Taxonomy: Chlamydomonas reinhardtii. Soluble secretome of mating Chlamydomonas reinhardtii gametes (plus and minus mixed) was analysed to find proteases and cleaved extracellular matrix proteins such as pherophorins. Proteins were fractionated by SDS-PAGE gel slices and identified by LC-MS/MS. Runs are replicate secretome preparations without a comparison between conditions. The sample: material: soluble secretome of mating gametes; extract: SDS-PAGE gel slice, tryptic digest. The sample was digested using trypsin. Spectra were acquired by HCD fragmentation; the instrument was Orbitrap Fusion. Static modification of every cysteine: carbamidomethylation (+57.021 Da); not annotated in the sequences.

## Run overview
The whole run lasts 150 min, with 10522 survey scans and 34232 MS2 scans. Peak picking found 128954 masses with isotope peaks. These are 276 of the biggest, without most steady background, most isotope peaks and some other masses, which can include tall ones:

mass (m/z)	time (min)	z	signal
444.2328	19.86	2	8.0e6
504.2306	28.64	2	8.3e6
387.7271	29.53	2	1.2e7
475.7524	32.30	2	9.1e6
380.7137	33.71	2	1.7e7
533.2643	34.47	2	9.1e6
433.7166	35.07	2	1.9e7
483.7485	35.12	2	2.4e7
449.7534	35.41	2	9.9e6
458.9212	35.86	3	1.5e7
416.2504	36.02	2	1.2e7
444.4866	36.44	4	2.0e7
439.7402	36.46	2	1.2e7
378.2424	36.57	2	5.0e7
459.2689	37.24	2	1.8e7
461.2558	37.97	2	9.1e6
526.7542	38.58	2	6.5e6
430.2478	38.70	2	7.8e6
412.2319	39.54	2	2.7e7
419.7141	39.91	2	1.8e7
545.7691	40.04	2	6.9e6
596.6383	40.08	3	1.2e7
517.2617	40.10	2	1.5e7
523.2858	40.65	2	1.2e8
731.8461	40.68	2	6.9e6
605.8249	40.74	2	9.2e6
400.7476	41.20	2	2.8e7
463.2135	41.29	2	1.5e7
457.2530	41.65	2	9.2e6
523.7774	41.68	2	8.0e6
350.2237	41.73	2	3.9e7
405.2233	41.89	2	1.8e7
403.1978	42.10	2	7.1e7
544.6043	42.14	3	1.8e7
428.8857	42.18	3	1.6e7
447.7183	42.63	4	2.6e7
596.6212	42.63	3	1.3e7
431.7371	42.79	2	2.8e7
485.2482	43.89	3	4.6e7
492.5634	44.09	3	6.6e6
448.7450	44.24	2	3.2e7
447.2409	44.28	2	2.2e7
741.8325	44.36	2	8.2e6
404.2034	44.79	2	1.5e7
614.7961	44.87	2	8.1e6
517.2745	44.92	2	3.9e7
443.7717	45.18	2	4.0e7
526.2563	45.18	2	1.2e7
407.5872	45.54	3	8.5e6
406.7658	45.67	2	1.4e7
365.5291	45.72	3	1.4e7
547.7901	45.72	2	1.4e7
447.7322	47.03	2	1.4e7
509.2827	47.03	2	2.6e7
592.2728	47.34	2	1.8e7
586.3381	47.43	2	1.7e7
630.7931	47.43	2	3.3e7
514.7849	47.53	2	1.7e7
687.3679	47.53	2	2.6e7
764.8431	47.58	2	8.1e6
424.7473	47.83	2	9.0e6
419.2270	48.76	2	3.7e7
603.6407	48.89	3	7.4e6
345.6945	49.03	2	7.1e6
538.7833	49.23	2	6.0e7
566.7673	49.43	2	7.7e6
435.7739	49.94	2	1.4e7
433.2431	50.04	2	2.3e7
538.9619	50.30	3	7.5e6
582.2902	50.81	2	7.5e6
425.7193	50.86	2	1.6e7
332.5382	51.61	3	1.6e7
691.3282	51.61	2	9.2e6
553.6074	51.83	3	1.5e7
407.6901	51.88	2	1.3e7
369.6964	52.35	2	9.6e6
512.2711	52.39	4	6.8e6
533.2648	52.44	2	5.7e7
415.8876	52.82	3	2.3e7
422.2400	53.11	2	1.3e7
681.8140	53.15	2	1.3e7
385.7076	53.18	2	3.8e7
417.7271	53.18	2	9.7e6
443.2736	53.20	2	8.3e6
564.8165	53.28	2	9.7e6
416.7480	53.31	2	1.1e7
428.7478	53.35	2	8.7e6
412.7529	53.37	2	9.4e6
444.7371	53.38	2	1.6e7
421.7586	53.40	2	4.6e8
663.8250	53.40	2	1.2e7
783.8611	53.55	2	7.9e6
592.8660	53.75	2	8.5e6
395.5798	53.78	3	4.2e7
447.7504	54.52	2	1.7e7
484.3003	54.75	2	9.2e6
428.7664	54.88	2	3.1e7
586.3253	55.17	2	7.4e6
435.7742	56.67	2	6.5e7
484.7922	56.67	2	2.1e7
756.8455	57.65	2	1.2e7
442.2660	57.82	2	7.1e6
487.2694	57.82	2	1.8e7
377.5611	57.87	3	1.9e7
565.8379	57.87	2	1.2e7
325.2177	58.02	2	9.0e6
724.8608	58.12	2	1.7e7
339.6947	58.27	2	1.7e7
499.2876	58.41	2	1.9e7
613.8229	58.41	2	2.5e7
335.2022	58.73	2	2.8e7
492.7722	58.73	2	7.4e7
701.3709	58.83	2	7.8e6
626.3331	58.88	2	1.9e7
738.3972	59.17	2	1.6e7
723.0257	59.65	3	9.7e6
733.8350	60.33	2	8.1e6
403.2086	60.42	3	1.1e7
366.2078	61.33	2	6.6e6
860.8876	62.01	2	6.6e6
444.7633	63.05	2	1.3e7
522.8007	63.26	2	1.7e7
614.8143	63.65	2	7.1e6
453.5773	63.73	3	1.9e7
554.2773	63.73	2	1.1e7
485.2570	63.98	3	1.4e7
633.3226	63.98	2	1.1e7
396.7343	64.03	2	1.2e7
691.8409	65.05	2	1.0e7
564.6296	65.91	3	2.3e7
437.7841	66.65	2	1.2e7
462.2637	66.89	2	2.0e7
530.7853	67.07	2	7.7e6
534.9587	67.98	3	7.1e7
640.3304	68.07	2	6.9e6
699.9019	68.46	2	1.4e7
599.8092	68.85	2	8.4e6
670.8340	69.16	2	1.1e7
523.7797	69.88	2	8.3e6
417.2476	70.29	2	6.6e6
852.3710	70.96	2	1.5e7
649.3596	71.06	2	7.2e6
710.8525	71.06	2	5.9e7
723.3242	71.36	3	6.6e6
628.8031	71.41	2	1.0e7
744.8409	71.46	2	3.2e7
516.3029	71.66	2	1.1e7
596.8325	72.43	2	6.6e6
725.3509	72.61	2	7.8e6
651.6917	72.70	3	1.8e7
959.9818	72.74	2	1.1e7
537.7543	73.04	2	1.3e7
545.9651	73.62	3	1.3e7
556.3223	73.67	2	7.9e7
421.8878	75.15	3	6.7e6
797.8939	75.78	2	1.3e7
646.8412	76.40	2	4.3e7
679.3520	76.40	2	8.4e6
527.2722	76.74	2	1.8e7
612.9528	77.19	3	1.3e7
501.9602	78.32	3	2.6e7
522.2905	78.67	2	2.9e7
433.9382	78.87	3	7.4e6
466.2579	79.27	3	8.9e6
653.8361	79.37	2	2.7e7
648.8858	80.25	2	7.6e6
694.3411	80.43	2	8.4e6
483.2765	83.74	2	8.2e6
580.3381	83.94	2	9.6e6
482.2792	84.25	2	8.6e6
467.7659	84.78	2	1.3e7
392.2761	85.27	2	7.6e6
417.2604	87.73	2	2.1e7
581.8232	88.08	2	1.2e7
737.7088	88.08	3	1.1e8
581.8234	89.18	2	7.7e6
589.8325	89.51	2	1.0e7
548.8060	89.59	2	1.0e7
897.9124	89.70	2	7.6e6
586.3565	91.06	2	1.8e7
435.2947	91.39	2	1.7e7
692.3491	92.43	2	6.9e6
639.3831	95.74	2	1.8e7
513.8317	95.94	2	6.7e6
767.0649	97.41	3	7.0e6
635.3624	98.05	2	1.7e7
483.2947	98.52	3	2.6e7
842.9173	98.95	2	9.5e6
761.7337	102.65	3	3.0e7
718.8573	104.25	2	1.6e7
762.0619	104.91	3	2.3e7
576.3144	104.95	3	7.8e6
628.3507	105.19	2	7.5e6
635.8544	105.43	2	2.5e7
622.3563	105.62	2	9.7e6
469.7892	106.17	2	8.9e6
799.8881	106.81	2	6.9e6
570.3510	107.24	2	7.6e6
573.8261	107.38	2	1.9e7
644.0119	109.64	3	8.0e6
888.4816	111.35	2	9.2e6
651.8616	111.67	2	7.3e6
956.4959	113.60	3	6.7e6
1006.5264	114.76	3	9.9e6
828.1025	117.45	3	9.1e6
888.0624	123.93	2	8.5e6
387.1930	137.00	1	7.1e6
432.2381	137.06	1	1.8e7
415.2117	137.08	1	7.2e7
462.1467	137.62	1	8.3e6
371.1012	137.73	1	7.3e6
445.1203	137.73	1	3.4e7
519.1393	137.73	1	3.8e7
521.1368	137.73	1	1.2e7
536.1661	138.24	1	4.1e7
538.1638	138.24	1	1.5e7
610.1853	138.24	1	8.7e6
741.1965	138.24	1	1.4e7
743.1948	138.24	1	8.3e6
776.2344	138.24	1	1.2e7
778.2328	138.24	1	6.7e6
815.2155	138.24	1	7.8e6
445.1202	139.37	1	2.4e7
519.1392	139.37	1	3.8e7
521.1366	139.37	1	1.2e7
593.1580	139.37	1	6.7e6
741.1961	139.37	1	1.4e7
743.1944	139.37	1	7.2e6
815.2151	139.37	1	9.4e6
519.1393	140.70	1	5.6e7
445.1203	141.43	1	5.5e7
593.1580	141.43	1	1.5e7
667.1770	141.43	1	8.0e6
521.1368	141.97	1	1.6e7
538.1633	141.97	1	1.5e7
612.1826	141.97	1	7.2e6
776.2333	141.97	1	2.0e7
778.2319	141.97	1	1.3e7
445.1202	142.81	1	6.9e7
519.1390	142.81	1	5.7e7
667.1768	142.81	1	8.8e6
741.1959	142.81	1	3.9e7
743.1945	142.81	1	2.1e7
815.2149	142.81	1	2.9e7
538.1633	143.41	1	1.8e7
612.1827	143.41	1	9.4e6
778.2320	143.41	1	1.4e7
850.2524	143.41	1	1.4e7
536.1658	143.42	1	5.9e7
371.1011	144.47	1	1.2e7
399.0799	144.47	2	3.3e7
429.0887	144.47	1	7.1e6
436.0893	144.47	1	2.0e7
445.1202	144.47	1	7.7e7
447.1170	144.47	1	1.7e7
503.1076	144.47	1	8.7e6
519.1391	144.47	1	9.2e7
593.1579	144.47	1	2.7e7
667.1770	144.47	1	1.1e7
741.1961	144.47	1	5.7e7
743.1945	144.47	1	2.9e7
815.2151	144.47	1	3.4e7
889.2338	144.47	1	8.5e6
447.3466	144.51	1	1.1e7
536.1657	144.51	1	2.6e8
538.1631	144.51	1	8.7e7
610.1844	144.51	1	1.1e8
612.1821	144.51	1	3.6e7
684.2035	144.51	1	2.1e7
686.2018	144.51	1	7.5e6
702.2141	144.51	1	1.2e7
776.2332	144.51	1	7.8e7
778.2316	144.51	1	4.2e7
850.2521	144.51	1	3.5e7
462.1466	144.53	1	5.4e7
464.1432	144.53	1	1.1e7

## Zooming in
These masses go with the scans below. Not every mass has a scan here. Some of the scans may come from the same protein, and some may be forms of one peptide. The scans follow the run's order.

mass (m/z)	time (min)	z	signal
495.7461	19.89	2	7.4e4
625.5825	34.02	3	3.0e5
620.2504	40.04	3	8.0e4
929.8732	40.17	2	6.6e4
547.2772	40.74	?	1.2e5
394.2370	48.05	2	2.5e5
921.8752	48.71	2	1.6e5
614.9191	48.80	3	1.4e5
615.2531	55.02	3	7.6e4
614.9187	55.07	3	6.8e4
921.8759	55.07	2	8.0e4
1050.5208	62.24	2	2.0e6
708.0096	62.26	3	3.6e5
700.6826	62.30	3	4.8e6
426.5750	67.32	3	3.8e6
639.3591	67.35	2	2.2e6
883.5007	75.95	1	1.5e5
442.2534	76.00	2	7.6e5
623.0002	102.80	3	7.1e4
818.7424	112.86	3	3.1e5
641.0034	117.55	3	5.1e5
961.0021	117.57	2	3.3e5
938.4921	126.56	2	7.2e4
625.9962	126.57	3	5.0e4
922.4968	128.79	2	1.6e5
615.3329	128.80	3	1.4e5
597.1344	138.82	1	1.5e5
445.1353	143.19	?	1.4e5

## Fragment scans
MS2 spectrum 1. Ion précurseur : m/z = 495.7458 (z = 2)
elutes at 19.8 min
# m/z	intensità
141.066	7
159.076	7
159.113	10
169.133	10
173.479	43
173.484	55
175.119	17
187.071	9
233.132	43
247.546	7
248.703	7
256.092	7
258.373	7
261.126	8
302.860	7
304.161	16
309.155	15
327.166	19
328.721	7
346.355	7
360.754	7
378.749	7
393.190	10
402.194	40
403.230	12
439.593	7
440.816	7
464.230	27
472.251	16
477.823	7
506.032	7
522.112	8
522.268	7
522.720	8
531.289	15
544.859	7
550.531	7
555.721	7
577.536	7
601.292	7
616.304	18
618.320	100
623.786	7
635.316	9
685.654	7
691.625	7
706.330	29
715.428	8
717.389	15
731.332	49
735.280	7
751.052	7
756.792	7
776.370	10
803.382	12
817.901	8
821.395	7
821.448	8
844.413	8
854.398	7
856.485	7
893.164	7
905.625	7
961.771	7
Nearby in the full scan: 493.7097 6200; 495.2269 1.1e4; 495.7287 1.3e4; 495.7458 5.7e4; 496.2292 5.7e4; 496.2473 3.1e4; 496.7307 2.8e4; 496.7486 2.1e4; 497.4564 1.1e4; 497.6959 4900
Assignments: y1+ (175.119) | y2+ (304.161) | y3+ (403.230) | y4+ (531.289) | y5+ (618.320) | y6+ (717.389) | b2+ (187.071) | y5-NH3+ (601.292) | y8-NH3+ (844.413) | b3-H2O+ (256.092) | a2+ (159.076)
Sequences that fit: {"EGSVSQVER": "secure, 99%"}

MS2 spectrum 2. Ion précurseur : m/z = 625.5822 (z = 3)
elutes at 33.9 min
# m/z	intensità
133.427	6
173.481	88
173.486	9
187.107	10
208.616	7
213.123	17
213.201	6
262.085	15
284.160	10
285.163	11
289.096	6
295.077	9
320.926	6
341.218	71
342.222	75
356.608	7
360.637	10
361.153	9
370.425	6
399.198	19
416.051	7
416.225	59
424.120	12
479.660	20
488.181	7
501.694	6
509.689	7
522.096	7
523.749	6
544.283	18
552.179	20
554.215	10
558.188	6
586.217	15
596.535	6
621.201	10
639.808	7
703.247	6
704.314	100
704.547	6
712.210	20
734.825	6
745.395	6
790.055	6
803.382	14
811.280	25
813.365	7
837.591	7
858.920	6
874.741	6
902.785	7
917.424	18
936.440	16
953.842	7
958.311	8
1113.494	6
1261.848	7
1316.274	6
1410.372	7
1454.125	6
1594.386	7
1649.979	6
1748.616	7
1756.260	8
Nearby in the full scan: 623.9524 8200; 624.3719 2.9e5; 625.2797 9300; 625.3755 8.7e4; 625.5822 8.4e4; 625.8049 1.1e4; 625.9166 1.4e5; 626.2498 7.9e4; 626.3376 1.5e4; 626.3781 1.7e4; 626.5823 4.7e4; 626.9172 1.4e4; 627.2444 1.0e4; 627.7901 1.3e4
Assignments: y4+ (416.225) | y4++ (208.616) | y5+ (544.283) | y6+ (704.314) | y7+ (803.382) | y8+ (917.424) | b2+ (295.077) | b3+ (424.120) | b4+ (552.179) | b5+ (712.210) | b6+ (811.280) | b7+ (958.311) | y4-NH3+ (399.198) | int(VM[+15.9949]N) (361.153)
Sequences that fit: {"M[+31.9898]MEQCVM[+15.9949]NVCQPGSR": "favoured, 65%", "MM[+31.9898]EQCVM[+15.9949]NVCQPGSR": "outside chance, 20%"}

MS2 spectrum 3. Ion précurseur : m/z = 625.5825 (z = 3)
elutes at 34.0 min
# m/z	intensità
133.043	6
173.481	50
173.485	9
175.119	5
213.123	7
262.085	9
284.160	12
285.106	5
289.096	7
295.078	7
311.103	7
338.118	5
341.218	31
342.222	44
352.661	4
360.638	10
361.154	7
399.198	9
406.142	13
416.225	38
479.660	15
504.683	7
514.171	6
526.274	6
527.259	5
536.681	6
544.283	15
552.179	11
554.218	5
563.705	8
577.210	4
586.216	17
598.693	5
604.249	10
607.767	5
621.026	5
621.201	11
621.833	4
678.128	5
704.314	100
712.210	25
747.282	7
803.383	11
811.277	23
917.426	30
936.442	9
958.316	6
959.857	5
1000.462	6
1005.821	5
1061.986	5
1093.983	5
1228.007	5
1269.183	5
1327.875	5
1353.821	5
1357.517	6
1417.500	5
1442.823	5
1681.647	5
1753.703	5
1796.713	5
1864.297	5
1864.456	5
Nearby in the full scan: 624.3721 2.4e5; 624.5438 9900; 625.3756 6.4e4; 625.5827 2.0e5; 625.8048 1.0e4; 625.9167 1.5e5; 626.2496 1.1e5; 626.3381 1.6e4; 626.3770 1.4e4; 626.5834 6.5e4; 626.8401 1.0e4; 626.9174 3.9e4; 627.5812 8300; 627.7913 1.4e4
Assignments: y1+ (175.119) | y4+ (416.225) | y5+ (544.283) | y6+ (704.314) | y6++ (352.661) | y7+ (803.383) | y8+ (917.426) | b2+ (295.078) | b4+ (552.179) | b5+ (712.210) | b6+ (811.277) | b7+ (958.316) | y4-NH3+ (399.198) | y5-H2O+ (526.274) | y5-NH3+ (527.259) | y9-CH4SO+ (1000.462) | parent-CH4SO+++ (604.249) | int(M[+15.9949]N) (262.085) | int(QC) (289.096) | int(VM[+15.9949]N) (361.154) | immonium C(cam) (133.043)
Sequences that fit: {"M[+31.9898]MEQCVM[+15.9949]NVCQPGSR": "uncertain, 60%", "MM[+31.9898]EQCVM[+15.9949]NVCQPGSR": "outside chance, 25%"}

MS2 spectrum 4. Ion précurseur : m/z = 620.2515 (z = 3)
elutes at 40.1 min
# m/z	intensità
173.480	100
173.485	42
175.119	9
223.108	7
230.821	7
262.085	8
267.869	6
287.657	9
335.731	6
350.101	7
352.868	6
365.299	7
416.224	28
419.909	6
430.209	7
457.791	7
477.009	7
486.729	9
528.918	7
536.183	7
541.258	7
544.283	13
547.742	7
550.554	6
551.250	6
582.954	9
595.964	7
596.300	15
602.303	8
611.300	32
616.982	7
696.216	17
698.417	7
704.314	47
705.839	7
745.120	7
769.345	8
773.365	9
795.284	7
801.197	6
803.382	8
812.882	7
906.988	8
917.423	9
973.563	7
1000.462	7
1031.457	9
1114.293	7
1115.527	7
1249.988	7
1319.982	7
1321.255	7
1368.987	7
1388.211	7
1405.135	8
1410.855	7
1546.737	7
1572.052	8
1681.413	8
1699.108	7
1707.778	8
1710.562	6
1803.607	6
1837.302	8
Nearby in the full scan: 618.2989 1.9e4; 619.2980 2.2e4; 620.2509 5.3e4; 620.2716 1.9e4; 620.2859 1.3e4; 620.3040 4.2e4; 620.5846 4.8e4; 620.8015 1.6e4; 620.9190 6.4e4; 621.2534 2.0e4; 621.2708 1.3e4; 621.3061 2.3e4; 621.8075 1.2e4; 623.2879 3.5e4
Assignments: y1+ (175.119) | y4+ (416.224) | y5+ (544.283) | y6+ (704.314) | y7+ (803.382) | y8+ (917.423) | b4+ (536.183) | b5+ (696.216) | b6+ (795.284) | y9-CH4SO+ (1000.462)
Sequences that fit: {"M[+15.9949]MEQCVM[+15.9949]NVCQPGSR": "uncertain, 50%", "MM[+15.9949]EQCVM[+15.9949]NVCQPGSR": "uncertain, 50%"}

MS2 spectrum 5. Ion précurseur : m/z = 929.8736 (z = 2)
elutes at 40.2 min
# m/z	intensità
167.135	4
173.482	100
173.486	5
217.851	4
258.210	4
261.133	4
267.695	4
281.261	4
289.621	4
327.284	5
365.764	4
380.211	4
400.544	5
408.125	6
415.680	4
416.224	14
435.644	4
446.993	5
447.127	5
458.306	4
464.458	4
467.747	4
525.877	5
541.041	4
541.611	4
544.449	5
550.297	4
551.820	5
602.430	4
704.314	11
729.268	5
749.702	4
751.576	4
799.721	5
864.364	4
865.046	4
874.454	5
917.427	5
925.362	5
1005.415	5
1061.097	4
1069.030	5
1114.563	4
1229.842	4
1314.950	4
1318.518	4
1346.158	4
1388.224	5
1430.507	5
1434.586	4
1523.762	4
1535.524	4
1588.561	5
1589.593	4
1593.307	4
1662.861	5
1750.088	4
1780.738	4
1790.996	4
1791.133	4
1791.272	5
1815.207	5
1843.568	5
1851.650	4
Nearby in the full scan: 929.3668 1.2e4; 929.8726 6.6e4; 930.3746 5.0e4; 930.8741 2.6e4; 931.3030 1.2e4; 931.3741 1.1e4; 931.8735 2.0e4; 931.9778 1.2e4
Assignments: y4+ (416.224) | y6+ (704.314) | y8+ (917.427) | b3+ (408.125) | y12-NH3+ (1434.586)
Sequences that fit: {"M[+15.9949]MEQCVM[+15.9949]NVCQPGSR": "uncertain, 45%", "MM[+15.9949]EQCVM[+15.9949]NVCQPGSR": "uncertain, 45%"}

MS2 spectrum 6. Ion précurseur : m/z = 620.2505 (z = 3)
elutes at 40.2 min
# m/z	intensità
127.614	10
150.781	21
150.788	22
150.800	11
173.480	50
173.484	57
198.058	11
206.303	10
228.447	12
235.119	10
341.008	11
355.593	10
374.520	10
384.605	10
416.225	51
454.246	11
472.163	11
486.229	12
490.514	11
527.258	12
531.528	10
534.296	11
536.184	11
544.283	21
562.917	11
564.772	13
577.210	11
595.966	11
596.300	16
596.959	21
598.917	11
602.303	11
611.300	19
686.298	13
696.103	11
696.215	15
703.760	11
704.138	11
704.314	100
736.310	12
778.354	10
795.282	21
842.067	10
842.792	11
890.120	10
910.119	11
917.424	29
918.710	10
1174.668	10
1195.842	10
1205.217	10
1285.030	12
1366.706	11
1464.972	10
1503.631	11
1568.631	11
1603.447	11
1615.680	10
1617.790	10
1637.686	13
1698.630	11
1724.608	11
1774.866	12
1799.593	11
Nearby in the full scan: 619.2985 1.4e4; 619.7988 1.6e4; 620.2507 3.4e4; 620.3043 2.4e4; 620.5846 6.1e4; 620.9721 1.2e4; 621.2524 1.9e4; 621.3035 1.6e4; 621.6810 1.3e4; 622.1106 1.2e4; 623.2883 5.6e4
Assignments: y4+ (416.225) | y5+ (544.283) | y6+ (704.314) | y8+ (917.424) | b4+ (536.184) | b5+ (696.215) | b6+ (795.282) | y5-NH3+ (527.258) | y6-H2O+ (686.298) | parent-CH4SO+++ (598.917)
Sequences that fit: {"M[+15.9949]MEQCVM[+15.9949]NVCQPGSR": "uncertain, 55%", "MM[+15.9949]EQCVM[+15.9949]NVCQPGSR": "uncertain, 45%"}

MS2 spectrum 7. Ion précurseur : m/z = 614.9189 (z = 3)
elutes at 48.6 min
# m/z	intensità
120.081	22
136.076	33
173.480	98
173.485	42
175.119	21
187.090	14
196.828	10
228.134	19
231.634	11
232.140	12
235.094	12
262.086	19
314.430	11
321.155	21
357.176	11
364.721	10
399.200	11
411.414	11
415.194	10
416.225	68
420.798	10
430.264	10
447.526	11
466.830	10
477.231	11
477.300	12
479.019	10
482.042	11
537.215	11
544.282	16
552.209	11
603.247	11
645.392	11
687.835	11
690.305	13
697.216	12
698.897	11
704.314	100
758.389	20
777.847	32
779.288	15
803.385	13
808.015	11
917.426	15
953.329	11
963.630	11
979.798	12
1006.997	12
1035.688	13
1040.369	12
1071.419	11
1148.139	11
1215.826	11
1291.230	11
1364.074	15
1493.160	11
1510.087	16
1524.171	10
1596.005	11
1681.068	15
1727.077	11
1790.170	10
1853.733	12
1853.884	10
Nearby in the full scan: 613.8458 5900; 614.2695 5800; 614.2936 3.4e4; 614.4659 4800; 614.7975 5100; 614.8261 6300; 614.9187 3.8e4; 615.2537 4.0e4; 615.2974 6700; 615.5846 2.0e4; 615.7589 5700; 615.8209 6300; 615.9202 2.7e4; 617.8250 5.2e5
Assignments: y1+ (175.119) | y4+ (416.225) | y5+ (544.282) | y6+ (704.314) | y7+ (803.385) | y8+ (917.426) | b6+ (779.288) | b8+ (1040.369) | y4-NH3+ (399.200) | a2+ (235.094)
Sequences that fit: {"MMEQCVM[+15.9949]NVCQPGSR": "probable, 90%"}

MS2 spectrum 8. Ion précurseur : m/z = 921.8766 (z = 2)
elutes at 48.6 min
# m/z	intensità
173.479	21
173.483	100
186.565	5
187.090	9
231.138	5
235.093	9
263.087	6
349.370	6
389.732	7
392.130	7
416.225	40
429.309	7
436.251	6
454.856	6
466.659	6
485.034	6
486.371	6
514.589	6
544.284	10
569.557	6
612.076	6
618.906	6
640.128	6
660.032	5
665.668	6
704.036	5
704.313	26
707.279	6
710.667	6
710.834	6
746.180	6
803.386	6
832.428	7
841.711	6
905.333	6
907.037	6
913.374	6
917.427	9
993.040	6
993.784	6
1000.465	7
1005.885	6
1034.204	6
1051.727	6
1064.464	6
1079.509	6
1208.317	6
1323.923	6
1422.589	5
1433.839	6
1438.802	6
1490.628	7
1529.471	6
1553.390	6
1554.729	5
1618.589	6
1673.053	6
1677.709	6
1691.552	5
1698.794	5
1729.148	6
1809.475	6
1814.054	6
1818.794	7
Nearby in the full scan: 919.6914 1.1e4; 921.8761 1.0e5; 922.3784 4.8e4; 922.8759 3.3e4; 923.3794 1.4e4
Same neutral mass as scan 7, at another charge and at about the same time. Recurring here: that scan's y4+, y5+, y6+, y7+ and y8+.
Assignments: y4+ (416.225) | y5+ (544.284) | y6+ (704.313) | y7+ (803.386) | y8+ (917.427) | y9+ (1064.464) | b2+ (263.087) | b3+ (392.130) | y9-CH4SO+ (1000.465) | a2+ (235.093) | parent-NH3++ (913.374)
Sequences that fit: {"MMEQCVM[+15.9949]NVCQPGSR": "secure, 99%"}

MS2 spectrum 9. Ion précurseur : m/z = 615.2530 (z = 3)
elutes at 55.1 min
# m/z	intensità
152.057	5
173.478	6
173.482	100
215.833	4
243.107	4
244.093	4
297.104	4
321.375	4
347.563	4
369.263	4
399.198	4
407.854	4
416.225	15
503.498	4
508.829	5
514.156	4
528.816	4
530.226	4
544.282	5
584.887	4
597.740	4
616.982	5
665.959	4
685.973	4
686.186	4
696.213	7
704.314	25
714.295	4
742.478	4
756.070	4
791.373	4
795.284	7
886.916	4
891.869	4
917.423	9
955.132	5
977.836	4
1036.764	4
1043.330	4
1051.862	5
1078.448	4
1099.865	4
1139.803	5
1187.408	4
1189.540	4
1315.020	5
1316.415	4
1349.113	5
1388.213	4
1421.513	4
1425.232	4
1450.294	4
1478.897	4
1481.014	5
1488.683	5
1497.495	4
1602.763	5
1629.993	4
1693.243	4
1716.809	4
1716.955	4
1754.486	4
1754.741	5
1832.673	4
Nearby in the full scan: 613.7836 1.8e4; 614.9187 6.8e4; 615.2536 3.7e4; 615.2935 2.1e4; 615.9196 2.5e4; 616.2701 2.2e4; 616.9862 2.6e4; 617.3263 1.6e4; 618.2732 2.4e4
Assignments: y4+ (416.225) | y5+ (544.282) | y6+ (704.314) | y8+ (917.423) | b5+ (696.213) | b6+ (795.284) | y4-NH3+ (399.198)
Sequences that fit: {"MM[+15.9949]EQCVMNVCQPGSR isolated at M+1": "uncertain, 55%", "M[+15.9949]MEQCVMNVCQPGSR isolated at M+1": "outside chance, 35%"}

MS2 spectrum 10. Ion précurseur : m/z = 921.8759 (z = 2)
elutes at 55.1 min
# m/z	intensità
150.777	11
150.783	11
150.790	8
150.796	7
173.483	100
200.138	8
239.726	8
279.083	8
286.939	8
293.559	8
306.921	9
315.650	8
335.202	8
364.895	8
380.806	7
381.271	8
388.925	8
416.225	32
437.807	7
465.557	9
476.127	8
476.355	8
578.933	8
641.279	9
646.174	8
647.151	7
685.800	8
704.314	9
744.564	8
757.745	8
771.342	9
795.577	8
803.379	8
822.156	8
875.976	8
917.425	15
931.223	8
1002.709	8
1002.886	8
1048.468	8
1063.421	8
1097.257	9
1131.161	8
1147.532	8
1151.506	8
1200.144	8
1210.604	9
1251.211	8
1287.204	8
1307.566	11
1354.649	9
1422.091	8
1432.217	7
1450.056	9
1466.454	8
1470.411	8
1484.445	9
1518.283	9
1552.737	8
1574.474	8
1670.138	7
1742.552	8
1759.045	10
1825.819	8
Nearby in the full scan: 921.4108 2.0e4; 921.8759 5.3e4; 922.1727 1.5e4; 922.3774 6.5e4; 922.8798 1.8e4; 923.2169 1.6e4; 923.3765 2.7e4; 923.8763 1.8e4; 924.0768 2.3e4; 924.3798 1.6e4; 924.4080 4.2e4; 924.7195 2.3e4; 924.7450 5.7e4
Same precursor as scan 8, but 6 min later. A modification may sit on another residue here, which would move the fragments between the two sites. Recurring here: that scan's y4+, y6+, y7+ and y8+.
Assignments: y4+ (416.225) | y6+ (704.314) | y7+ (803.379) | y8+ (917.425) | y9+ (1048.468) | y10+ (1147.532) | y11+ (1307.566) | b2+ (279.083)
Sequences that fit: {"MM[+15.9949]EQCVMNVCQPGSR": "uncertain, 55%", "M[+15.9949]MEQCVMNVCQPGSR": "uncertain, 45%"}

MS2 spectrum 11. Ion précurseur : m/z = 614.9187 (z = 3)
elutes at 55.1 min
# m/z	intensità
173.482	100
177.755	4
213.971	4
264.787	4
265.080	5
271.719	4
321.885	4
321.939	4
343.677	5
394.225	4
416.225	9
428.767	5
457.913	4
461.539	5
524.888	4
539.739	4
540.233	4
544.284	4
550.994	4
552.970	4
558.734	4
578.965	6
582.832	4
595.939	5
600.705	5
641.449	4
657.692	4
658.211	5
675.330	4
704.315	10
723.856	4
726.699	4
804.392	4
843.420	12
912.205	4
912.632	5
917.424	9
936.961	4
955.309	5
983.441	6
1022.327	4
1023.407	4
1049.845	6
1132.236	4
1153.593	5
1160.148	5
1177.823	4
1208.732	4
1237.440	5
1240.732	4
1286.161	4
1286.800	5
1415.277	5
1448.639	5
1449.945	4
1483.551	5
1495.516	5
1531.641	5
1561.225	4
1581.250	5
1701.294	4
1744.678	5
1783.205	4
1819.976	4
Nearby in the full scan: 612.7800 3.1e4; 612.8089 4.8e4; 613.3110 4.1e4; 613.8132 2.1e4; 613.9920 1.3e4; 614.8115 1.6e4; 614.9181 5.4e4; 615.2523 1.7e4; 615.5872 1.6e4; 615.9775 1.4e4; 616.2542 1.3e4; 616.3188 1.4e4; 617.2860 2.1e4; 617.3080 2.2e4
The same precursor as scan 7, but 7 min later. Shared peaks include scan 7's y4+, y5+, y6+ and y8+.
Assignments: y4+ (416.225) | y5+ (544.284) | y6+ (704.315) | y8+ (917.424)
Sequences that fit: {"MMEQCVM[+15.9949]NVCQPGSR": "uncertain, 60%", "MM[+15.9949]EQCVMNVCQPGSR": "outside chance, 20%", "M[+15.9949]MEQCVMNVCQPGSR": "outside chance, 10%"}

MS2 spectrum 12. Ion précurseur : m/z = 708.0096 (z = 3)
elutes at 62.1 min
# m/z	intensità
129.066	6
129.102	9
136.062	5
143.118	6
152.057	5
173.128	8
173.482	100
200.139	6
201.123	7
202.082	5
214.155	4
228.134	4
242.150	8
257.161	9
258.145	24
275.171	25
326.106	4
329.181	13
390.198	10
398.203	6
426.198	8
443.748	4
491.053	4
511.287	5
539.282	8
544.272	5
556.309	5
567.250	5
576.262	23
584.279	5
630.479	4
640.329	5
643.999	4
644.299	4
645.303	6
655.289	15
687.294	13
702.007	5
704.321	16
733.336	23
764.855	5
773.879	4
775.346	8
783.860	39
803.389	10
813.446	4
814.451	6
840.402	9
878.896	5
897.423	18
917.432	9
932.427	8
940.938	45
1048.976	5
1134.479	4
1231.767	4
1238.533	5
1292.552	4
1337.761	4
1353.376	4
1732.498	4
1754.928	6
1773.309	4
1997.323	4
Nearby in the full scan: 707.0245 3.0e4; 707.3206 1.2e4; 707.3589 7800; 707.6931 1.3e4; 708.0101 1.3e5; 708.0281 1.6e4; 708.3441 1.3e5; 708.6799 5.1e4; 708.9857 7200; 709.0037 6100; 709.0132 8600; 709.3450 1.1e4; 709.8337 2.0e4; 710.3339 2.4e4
Assignments: no ion series assigned
Sequences that fit: unidentified

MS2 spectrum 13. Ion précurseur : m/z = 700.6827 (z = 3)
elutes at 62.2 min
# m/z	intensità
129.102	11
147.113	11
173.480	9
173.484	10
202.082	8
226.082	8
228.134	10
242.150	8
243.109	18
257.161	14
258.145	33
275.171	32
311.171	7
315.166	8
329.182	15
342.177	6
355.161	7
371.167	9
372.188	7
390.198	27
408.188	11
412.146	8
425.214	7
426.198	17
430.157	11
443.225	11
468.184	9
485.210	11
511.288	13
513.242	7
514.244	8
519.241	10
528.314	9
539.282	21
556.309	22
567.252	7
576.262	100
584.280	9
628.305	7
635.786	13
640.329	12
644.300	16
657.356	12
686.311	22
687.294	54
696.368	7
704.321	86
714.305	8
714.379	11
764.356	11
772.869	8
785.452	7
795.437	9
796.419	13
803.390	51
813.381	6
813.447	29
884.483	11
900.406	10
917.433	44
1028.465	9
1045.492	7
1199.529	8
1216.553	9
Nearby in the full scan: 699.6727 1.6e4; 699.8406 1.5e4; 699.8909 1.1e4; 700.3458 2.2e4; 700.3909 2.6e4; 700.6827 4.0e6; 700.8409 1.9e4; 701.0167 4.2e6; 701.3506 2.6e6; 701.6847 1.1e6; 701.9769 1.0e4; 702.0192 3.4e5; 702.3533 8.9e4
Assignments: y1+ (147.113) | y2+ (275.171) | y3+ (390.198) | y4+ (519.241) | y5+ (576.262) | y6+ (704.321) | y7+ (803.390) | y8+ (917.433) | y9+ (1045.492) | y11+ (1216.553) | y12++ (644.300) | y15++ (772.869) | b3+ (242.150) | b4+ (329.182) | b5+ (443.225) | b6+ (556.309) | b7+ (657.356) | b8+ (714.379) | b9+ (813.447) | b10+ (884.483) | y1-H2O+ (129.102) | y2-H2O+ (257.161) | y2-NH3+ (258.145) | y3-H2O+ (372.188) | y6-H2O+ (686.311) | y6-NH3+ (687.294) | y8-NH3+ (900.406) | y9-NH3+ (1028.465) | y9-H2O++ (514.244) | y11-NH3+ (1199.529) | y12-NH3++ (635.786) | y15-NH3++ (764.356) | b4-H2O+ (311.171) | b5-H2O+ (425.214) | b5-NH3+ (426.198) | b6-NH3+ (539.282) | b7-NH3+ (640.329) | b8-H2O+ (696.368) | b9-H2O+ (795.437) | b9-NH3+ (796.419) | a6+ (528.314) | a9+ (785.452) | int(SN) (202.082) | int(NL) (228.134) | int(NQ) (243.109) | int(ISN) (315.166) | int(QNV) (342.177) | int(AGNQ) (371.167) | int(QGED) (430.157)
Sequences that fit: {"AGISNLTGVAGNQNVQGEDQK": "secure, 99%"}

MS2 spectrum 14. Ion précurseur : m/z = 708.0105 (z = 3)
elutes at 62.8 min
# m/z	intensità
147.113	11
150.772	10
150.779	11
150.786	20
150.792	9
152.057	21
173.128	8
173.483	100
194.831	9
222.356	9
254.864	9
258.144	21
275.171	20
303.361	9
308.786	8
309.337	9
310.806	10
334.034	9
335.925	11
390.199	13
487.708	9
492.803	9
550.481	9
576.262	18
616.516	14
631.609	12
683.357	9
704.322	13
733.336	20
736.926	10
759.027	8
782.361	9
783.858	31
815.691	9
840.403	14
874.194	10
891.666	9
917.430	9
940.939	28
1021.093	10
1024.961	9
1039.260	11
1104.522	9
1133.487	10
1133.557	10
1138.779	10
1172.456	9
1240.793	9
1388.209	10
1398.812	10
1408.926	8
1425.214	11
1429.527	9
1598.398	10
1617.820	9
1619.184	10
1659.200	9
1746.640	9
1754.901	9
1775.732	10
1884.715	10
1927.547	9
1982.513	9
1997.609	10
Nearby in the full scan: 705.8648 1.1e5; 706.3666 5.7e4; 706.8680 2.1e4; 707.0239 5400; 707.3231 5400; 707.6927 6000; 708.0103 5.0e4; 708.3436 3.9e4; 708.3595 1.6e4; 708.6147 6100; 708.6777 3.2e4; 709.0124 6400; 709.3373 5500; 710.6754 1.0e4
Assignments: no ion series assigned
Sequences that fit: unidentified

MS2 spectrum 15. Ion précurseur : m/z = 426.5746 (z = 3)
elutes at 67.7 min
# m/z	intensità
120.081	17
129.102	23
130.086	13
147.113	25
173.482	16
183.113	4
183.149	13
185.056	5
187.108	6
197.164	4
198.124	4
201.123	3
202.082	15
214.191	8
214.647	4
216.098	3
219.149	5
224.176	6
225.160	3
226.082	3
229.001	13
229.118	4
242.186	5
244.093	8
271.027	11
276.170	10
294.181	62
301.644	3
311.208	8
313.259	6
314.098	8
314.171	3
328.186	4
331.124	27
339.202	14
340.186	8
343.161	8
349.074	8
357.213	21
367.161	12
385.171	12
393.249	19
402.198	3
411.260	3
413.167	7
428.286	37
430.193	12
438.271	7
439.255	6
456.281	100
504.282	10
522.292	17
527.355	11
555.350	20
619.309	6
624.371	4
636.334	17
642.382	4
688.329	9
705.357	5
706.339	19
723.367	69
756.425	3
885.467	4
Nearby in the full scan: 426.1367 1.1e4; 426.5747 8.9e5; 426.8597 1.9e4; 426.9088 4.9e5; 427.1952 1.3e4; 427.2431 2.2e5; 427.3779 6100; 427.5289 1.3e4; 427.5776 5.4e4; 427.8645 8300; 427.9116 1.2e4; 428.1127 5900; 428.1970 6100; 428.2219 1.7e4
Assignments: y1+ (147.113) | y2+ (294.181) | y3+ (393.249) | y4+ (522.292) | y5+ (636.334) | y6+ (723.367) | b2+ (242.186) | b3+ (357.213) | b4+ (456.281) | b5+ (555.350) | b6+ (642.382) | b7+ (756.425) | b8+ (885.467) | y1-H2O+ (129.102) | y1-NH3+ (130.086) | y2-H2O+ (276.170) | y4-H2O+ (504.282) | y5-NH3+ (619.309) | y6-H2O+ (705.357) | y6-NH3+ (706.339) | b2-H2O+ (224.176) | b2-NH3+ (225.160) | b3-H2O+ (339.202) | b3-NH3+ (340.186) | b4-H2O+ (438.271) | b4-NH3+ (439.255) | b6-H2O+ (624.371) | a2+ (214.191) | a4+ (428.286) | a5+ (527.355) | int(VS) (187.108) | int(LD-CO) (201.123) | int(SN) (202.082) | int(NE-CO) (216.098) | int(NE-H2O) (226.082) | int(LD) (229.118) | int(NE) (244.093) | int(DVV) (314.171) | int(LDV) (328.186) | int(SNE) (331.124) | int(NEV) (343.161) | int(VSNE) (430.193) | immonium F (120.081)
Sequences that fit: {"KLDVVSNEVFK": "secure, 99%"}

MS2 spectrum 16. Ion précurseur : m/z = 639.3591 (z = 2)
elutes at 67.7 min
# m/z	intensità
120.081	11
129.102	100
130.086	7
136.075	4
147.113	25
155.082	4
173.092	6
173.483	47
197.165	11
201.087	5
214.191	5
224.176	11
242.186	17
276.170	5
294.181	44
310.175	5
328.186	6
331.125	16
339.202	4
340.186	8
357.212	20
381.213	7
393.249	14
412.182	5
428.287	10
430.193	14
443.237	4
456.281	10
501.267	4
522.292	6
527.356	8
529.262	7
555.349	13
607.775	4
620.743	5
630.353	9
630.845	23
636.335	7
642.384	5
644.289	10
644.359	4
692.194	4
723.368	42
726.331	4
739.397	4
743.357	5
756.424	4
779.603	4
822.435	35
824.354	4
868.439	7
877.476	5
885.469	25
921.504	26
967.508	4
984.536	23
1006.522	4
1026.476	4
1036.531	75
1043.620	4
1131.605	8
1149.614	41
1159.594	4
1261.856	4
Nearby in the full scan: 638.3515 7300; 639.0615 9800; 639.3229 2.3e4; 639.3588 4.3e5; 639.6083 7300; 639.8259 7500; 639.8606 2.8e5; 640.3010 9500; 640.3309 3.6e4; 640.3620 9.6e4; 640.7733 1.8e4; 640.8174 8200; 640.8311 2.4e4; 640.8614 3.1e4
Same neutral mass as scan 15, in a different charge state and at about the same time. The peaks in common include that scan's b7+, b8+, y1+, y2+, y3+, y4+, y5+ and y6+.
Assignments: y1+ (147.113) | y2+ (294.181) | y3+ (393.249) | y4+ (522.292) | y5+ (636.335) | y6+ (723.368) | y7+ (822.435) | y8+ (921.504) | y9+ (1036.531) | y10+ (1149.614) | b2+ (242.186) | b3+ (357.212) | b4+ (456.281) | b5+ (555.349) | b6+ (642.384) | b7+ (756.424) | b8+ (885.469) | b8++ (443.237) | b9+ (984.536) | b10+ (1131.605) | y1-H2O+ (129.102) | y1-NH3+ (130.086) | y2-H2O+ (276.170) | b2-H2O+ (224.176) | b3-H2O+ (339.202) | b3-NH3+ (340.186) | b7-NH3+ (739.397) | b8-NH3+ (868.439) | b9-NH3+ (967.508) | a2+ (214.191) | a4+ (428.287) | a5+ (527.356) | parent-H2O++ (630.353) | parent-NH3++ (630.845) | int(LDV) (328.186) | int(SNE) (331.125) | int(VSNE) (430.193) | immonium F (120.081)
Sequences that fit: {"KLDVVSNEVFK": "secure, 99%"}

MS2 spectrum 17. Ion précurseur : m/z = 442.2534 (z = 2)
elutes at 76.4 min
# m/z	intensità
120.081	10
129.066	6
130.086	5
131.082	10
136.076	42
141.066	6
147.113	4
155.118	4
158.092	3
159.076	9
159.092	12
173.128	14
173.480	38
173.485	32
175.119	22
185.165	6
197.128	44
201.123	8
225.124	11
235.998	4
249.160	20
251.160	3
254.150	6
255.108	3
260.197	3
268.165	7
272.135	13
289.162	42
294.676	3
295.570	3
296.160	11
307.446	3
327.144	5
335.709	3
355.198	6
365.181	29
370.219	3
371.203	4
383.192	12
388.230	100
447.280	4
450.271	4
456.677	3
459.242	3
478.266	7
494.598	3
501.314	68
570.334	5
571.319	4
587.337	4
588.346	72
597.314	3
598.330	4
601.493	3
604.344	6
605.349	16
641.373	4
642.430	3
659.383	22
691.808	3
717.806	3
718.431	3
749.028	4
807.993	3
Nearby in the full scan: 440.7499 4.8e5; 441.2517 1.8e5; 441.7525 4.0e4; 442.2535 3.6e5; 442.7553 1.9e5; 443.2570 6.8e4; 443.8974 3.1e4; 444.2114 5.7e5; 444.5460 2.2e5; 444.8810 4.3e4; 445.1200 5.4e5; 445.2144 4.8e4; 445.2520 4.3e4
Assignments: y1+ (175.119) | y2+ (289.162) | y3+ (388.230) | y4+ (501.314) | y4++ (251.160) | y5+ (588.346) | y5++ (294.676) | y6+ (659.383) | b2+ (225.124) | b3+ (296.160) | b4+ (383.192) | y1-NH3+ (158.092) | y2-NH3+ (272.135) | y3-H2O+ (370.219) | y3-NH3+ (371.203) | y5-H2O+ (570.334) | y5-NH3+ (571.319) | y6-H2O+ (641.373) | b4-H2O+ (365.181) | b5-H2O+ (478.266) | a2+ (197.128) | a3+ (268.165) | a4+ (355.198) | int(AS-CO) (131.082) | int(AS-H2O) (141.066) | int(AS) (159.076) | int(SL-CO) (173.128) | int(SL) (201.123)
Sequences that fit: {"[-17.0265]-QIASLVNR": "secure, 99%"}

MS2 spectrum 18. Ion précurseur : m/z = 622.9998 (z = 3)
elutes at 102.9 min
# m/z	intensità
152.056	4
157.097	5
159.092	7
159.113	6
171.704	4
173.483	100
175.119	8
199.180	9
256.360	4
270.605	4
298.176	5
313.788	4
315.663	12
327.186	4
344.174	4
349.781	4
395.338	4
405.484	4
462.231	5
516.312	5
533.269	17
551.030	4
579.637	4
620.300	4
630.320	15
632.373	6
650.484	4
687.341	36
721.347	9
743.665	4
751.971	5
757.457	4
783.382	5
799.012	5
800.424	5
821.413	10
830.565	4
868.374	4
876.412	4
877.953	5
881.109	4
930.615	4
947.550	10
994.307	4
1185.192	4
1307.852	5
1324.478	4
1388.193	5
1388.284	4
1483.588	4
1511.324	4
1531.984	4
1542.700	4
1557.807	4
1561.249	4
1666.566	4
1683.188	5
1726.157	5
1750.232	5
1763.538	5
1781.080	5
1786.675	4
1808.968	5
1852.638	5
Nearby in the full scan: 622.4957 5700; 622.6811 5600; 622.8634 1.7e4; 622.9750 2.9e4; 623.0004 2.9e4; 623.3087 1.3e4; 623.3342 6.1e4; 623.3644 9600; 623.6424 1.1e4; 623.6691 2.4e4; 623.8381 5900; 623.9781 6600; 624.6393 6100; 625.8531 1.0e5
Assignments: y1+ (175.119) | y4+ (462.231) | y5+ (533.269) | y6+ (630.320) | y6++ (315.663) | y7+ (687.341) | y7++ (344.174) | y8+ (800.424) | a2+ (199.180) | immonium W (159.092)
Sequences that fit: {"ILLFHEQWLGPASAER": "probable, 90%"}

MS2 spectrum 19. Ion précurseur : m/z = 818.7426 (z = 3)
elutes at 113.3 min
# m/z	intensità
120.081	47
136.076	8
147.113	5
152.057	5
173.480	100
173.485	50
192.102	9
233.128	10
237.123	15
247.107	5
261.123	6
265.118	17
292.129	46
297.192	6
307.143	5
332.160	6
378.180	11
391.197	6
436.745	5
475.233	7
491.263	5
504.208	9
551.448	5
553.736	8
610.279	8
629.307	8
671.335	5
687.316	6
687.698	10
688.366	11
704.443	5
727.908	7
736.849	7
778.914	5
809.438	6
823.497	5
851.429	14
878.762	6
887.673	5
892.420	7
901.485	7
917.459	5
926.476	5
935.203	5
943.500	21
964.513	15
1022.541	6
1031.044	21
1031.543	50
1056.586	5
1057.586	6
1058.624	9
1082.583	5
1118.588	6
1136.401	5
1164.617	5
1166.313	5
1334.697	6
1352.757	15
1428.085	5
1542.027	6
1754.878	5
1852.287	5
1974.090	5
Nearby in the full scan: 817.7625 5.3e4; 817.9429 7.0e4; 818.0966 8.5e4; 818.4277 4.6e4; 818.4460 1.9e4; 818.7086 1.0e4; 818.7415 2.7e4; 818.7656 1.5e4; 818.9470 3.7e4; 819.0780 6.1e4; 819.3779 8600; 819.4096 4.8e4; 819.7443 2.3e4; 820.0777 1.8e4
Assignments: y1+ (147.113) | y2+ (307.143) | y3+ (378.180) | y4+ (491.263) | y8+ (851.429) | y9+ (964.513) | y11+ (1164.617) | b10++ (553.736) | b11++ (610.279) | b13-H2O++ (687.316) | b14-H2O++ (736.849)
Sequences that fit: {"EEM[+15.9949]KGTIDGELATVISSVSLACK": "probable, 90%"}

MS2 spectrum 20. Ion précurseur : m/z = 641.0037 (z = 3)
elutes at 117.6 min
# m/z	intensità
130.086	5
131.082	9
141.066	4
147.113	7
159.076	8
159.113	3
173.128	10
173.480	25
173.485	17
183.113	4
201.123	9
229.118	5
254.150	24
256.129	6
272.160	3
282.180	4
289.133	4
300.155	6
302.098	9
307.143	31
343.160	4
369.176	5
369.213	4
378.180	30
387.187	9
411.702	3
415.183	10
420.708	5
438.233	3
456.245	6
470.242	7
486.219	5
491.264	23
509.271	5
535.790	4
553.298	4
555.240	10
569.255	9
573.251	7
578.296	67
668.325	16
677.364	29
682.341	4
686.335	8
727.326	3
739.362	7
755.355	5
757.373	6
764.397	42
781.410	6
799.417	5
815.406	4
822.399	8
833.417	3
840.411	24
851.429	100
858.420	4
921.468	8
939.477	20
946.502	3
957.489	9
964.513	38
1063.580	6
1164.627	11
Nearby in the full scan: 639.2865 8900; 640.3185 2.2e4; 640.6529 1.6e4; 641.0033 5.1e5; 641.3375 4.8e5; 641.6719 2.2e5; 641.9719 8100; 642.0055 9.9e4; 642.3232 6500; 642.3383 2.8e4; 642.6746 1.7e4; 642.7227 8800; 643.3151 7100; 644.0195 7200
Against scan 19, this peptide measures about 533.22 Da lighter. The peaks in common include scan 19's y1+, y2+, y3+, y4+, y8+, y9+ and y11+.
Assignments: y1+ (147.113) | y2+ (307.143) | y3+ (378.180) | y4+ (491.264) | y5+ (578.296) | y6+ (677.364) | y7+ (764.397) | y8+ (851.429) | y9+ (964.513) | y10+ (1063.580) | y11+ (1164.627) | b2+ (159.076) | b3+ (272.160) | b4+ (387.187) | b6+ (573.251) | b7+ (686.335) | b8+ (757.373) | b9+ (858.420) | b10+ (957.489) | y1-NH3+ (130.086) | y2-H2O+ (289.133) | y8-H2O+ (833.417) | y9-H2O+ (946.502) | b2-H2O+ (141.066) | b3-H2O+ (254.150) | b4-H2O+ (369.176) | b6-H2O+ (555.240) | b7-H2O+ (668.325) | b8-H2O+ (739.362) | b9-H2O+ (840.411) | b10-H2O+ (939.477) | a2+ (131.082) | int(TV-CO) (173.128) | int(TV-H2O) (183.113) | int(TV) (201.123) | int(ID) (229.118) | int(GEL) (300.155) | int(DGE) (302.098) | int(IDGE) (415.183)
Sequences that fit: {"GTIDGELATVISSVSLACK": "secure, 99%"}

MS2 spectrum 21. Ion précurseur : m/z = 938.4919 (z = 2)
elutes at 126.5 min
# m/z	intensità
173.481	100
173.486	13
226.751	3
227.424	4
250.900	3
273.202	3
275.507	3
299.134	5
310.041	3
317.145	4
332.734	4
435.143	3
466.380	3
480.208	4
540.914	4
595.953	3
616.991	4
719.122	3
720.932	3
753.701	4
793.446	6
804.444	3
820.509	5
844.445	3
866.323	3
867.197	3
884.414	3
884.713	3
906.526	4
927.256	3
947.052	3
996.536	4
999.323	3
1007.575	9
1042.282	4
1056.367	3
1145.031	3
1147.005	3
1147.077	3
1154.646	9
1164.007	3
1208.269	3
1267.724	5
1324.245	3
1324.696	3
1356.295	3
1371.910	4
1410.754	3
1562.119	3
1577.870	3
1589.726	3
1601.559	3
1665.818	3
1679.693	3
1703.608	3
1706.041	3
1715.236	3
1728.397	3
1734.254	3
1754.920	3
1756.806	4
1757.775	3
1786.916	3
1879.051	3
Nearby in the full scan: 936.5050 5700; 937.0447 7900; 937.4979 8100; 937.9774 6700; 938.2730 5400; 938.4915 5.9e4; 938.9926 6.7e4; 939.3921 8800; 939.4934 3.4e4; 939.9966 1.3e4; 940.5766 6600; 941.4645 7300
Assignments: y6+ (793.446) | y7+ (906.526) | y8+ (1007.575) | y9+ (1154.646) | y10+ (1267.724) | y13++ (844.445) | b3+ (317.145) | b4+ (480.208) | b3-H2O+ (299.134)
Sequences that fit: {"TSQYELFTLTTW[+31.9898]LLK": "outside chance, 35%"}

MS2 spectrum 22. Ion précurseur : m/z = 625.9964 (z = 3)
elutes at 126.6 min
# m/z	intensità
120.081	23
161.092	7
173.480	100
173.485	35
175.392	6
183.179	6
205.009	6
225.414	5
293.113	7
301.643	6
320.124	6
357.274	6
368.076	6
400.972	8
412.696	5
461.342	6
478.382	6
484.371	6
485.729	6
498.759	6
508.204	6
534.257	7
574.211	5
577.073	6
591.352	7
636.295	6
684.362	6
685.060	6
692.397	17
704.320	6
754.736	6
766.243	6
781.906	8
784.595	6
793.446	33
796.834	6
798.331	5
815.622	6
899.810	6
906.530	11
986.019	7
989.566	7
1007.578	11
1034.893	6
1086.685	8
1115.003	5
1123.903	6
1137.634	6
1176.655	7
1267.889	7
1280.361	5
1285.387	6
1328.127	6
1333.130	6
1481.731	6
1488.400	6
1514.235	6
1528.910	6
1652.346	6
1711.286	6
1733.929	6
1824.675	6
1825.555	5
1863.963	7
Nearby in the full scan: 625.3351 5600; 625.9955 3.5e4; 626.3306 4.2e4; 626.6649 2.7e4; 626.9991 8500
Assignments: y4+ (591.352) | y5+ (692.397) | y6+ (793.446) | y7+ (906.530) | y8+ (1007.578) | y8-H2O+ (989.566) | b6-H2O+ (704.320) | a2+ (161.092) | int(SQYE) (508.204) | int(QYEL) (534.257) | immonium F (120.081)
Sequences that fit: {"TSQYELFTLTTW[+31.9898]LLK": "outside chance, 35%"}

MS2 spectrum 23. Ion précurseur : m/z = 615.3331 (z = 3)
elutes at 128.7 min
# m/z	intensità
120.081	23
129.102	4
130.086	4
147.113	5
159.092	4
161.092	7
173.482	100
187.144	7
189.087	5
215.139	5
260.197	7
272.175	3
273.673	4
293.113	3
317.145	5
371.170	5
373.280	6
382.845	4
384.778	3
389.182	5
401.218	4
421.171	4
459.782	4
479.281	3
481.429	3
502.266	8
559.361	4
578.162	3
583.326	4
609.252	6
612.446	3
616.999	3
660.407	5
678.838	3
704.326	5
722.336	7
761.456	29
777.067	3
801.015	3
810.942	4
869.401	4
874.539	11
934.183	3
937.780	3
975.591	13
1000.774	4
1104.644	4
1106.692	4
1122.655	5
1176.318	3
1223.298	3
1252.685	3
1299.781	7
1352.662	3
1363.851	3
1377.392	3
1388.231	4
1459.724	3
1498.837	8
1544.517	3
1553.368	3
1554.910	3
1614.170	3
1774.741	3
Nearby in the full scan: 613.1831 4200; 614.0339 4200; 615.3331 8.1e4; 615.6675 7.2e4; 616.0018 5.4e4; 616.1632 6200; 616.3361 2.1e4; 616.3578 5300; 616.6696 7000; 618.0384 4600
Assignments: y1+ (147.113) | y2+ (260.197) | y3+ (373.280) | y3++ (187.144) | y4+ (559.361) | y5+ (660.407) | y6+ (761.456) | y7+ (874.539) | y8+ (975.591) | y9+ (1122.655) | b2+ (189.087) | b3+ (317.145) | b5+ (609.252) | b6+ (722.336) | b7+ (869.401) | y1-H2O+ (129.102) | y1-NH3+ (130.086) | y9-H2O+ (1104.644) | b6-H2O+ (704.326) | a2+ (161.092) | int(TTW-H2O) (371.170) | int(TTW) (389.182) | int(TWL) (401.218) | int(QYE) (421.171) | int(LTTW) (502.266) | immonium F (120.081) | immonium W (159.092)
Sequences that fit: {"TSQYELFTLTTWLLK": "secure, 99%"}

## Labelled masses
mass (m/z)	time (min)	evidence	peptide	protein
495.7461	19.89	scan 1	EGSVSQVER	Uncharacterized protein (A0A2K3CUT5)
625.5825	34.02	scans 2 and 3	M[+31.9898]MEQCVM[+15.9949]NVCQPGSR (site uncertain)	fructose-bisphosphatase (A8IKQ0)
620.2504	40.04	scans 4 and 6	M[+15.9949]MEQCVM[+15.9949]NVCQPGSR (site uncertain)	fructose-bisphosphatase (A8IKQ0)
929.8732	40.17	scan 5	M[+15.9949]MEQCVM[+15.9949]NVCQPGSR (site uncertain)	fructose-bisphosphatase (A8IKQ0)
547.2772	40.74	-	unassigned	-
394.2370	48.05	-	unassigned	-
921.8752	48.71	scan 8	MMEQCVM[+15.9949]NVCQPGSR	fructose-bisphosphatase (A8IKQ0)
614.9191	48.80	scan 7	MMEQCVM[+15.9949]NVCQPGSR	fructose-bisphosphatase (A8IKQ0)
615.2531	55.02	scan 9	MM[+15.9949]EQCVMNVCQPGSR isolated at M+1 (site uncertain)	fructose-bisphosphatase (A8IKQ0)
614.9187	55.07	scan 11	MMEQCVM[+15.9949]NVCQPGSR (site uncertain)	fructose-bisphosphatase (A8IKQ0)
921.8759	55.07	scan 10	MM[+15.9949]EQCVMNVCQPGSR (site uncertain)	fructose-bisphosphatase (A8IKQ0)
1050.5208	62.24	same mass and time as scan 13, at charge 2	AGISNLTGVAGNQNVQGEDQK	fructose-bisphosphatase (A8IKQ0)
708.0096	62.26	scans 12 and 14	unassigned	-
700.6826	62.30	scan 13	AGISNLTGVAGNQNVQGEDQK	fructose-bisphosphatase (A8IKQ0)
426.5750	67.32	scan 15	KLDVVSNEVFK	fructose-bisphosphatase (A8IKQ0)
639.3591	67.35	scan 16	KLDVVSNEVFK	fructose-bisphosphatase (A8IKQ0)
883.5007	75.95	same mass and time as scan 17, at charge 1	[-17.0265]-QIASLVNR	fructose-bisphosphatase (A8IKQ0)
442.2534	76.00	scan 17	[-17.0265]-QIASLVNR	fructose-bisphosphatase (A8IKQ0)
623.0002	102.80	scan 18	ILLFHEQWLGPASAER	Uncharacterized protein (A0A2K3CUT5)
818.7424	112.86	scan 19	EEM[+15.9949]KGTIDGELATVISSVSLACK	fructose-bisphosphatase (A8IKQ0)
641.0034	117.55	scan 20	GTIDGELATVISSVSLACK	fructose-bisphosphatase (A8IKQ0)
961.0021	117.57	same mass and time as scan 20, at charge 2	GTIDGELATVISSVSLACK	fructose-bisphosphatase (A8IKQ0)
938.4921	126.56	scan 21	TSQYELFTLTTW[+31.9898]LLK (only a guess)	fructose-bisphosphatase (A8IKQ0), if the peptide is right
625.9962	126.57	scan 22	TSQYELFTLTTW[+31.9898]LLK (only a guess)	fructose-bisphosphatase (A8IKQ0), if the peptide is right
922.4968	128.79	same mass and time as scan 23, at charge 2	TSQYELFTLTTWLLK	fructose-bisphosphatase (A8IKQ0)
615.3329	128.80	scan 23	TSQYELFTLTTWLLK	fructose-bisphosphatase (A8IKQ0)
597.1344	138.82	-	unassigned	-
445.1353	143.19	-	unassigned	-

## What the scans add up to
- Scans 1 and 18: 2 peptides of Uncharacterized protein (CHLRE_16g684900v5, A0A2K3CUT5). These scans cover residues 459-474 and 639-647 of its 673 residues.
- Scans 2, 3, 4, 5, 6, 7, 8, 9, 10, 11, 13, 15, 16, 17, 19, 20 and 23: 7 peptides of fructose-bisphosphatase (CHLRE_12g510650v5, A8IKQ0). These scans cover residues 73-150 and 224-238 of its 415 residues. Scans 21 and 22 may belong here too.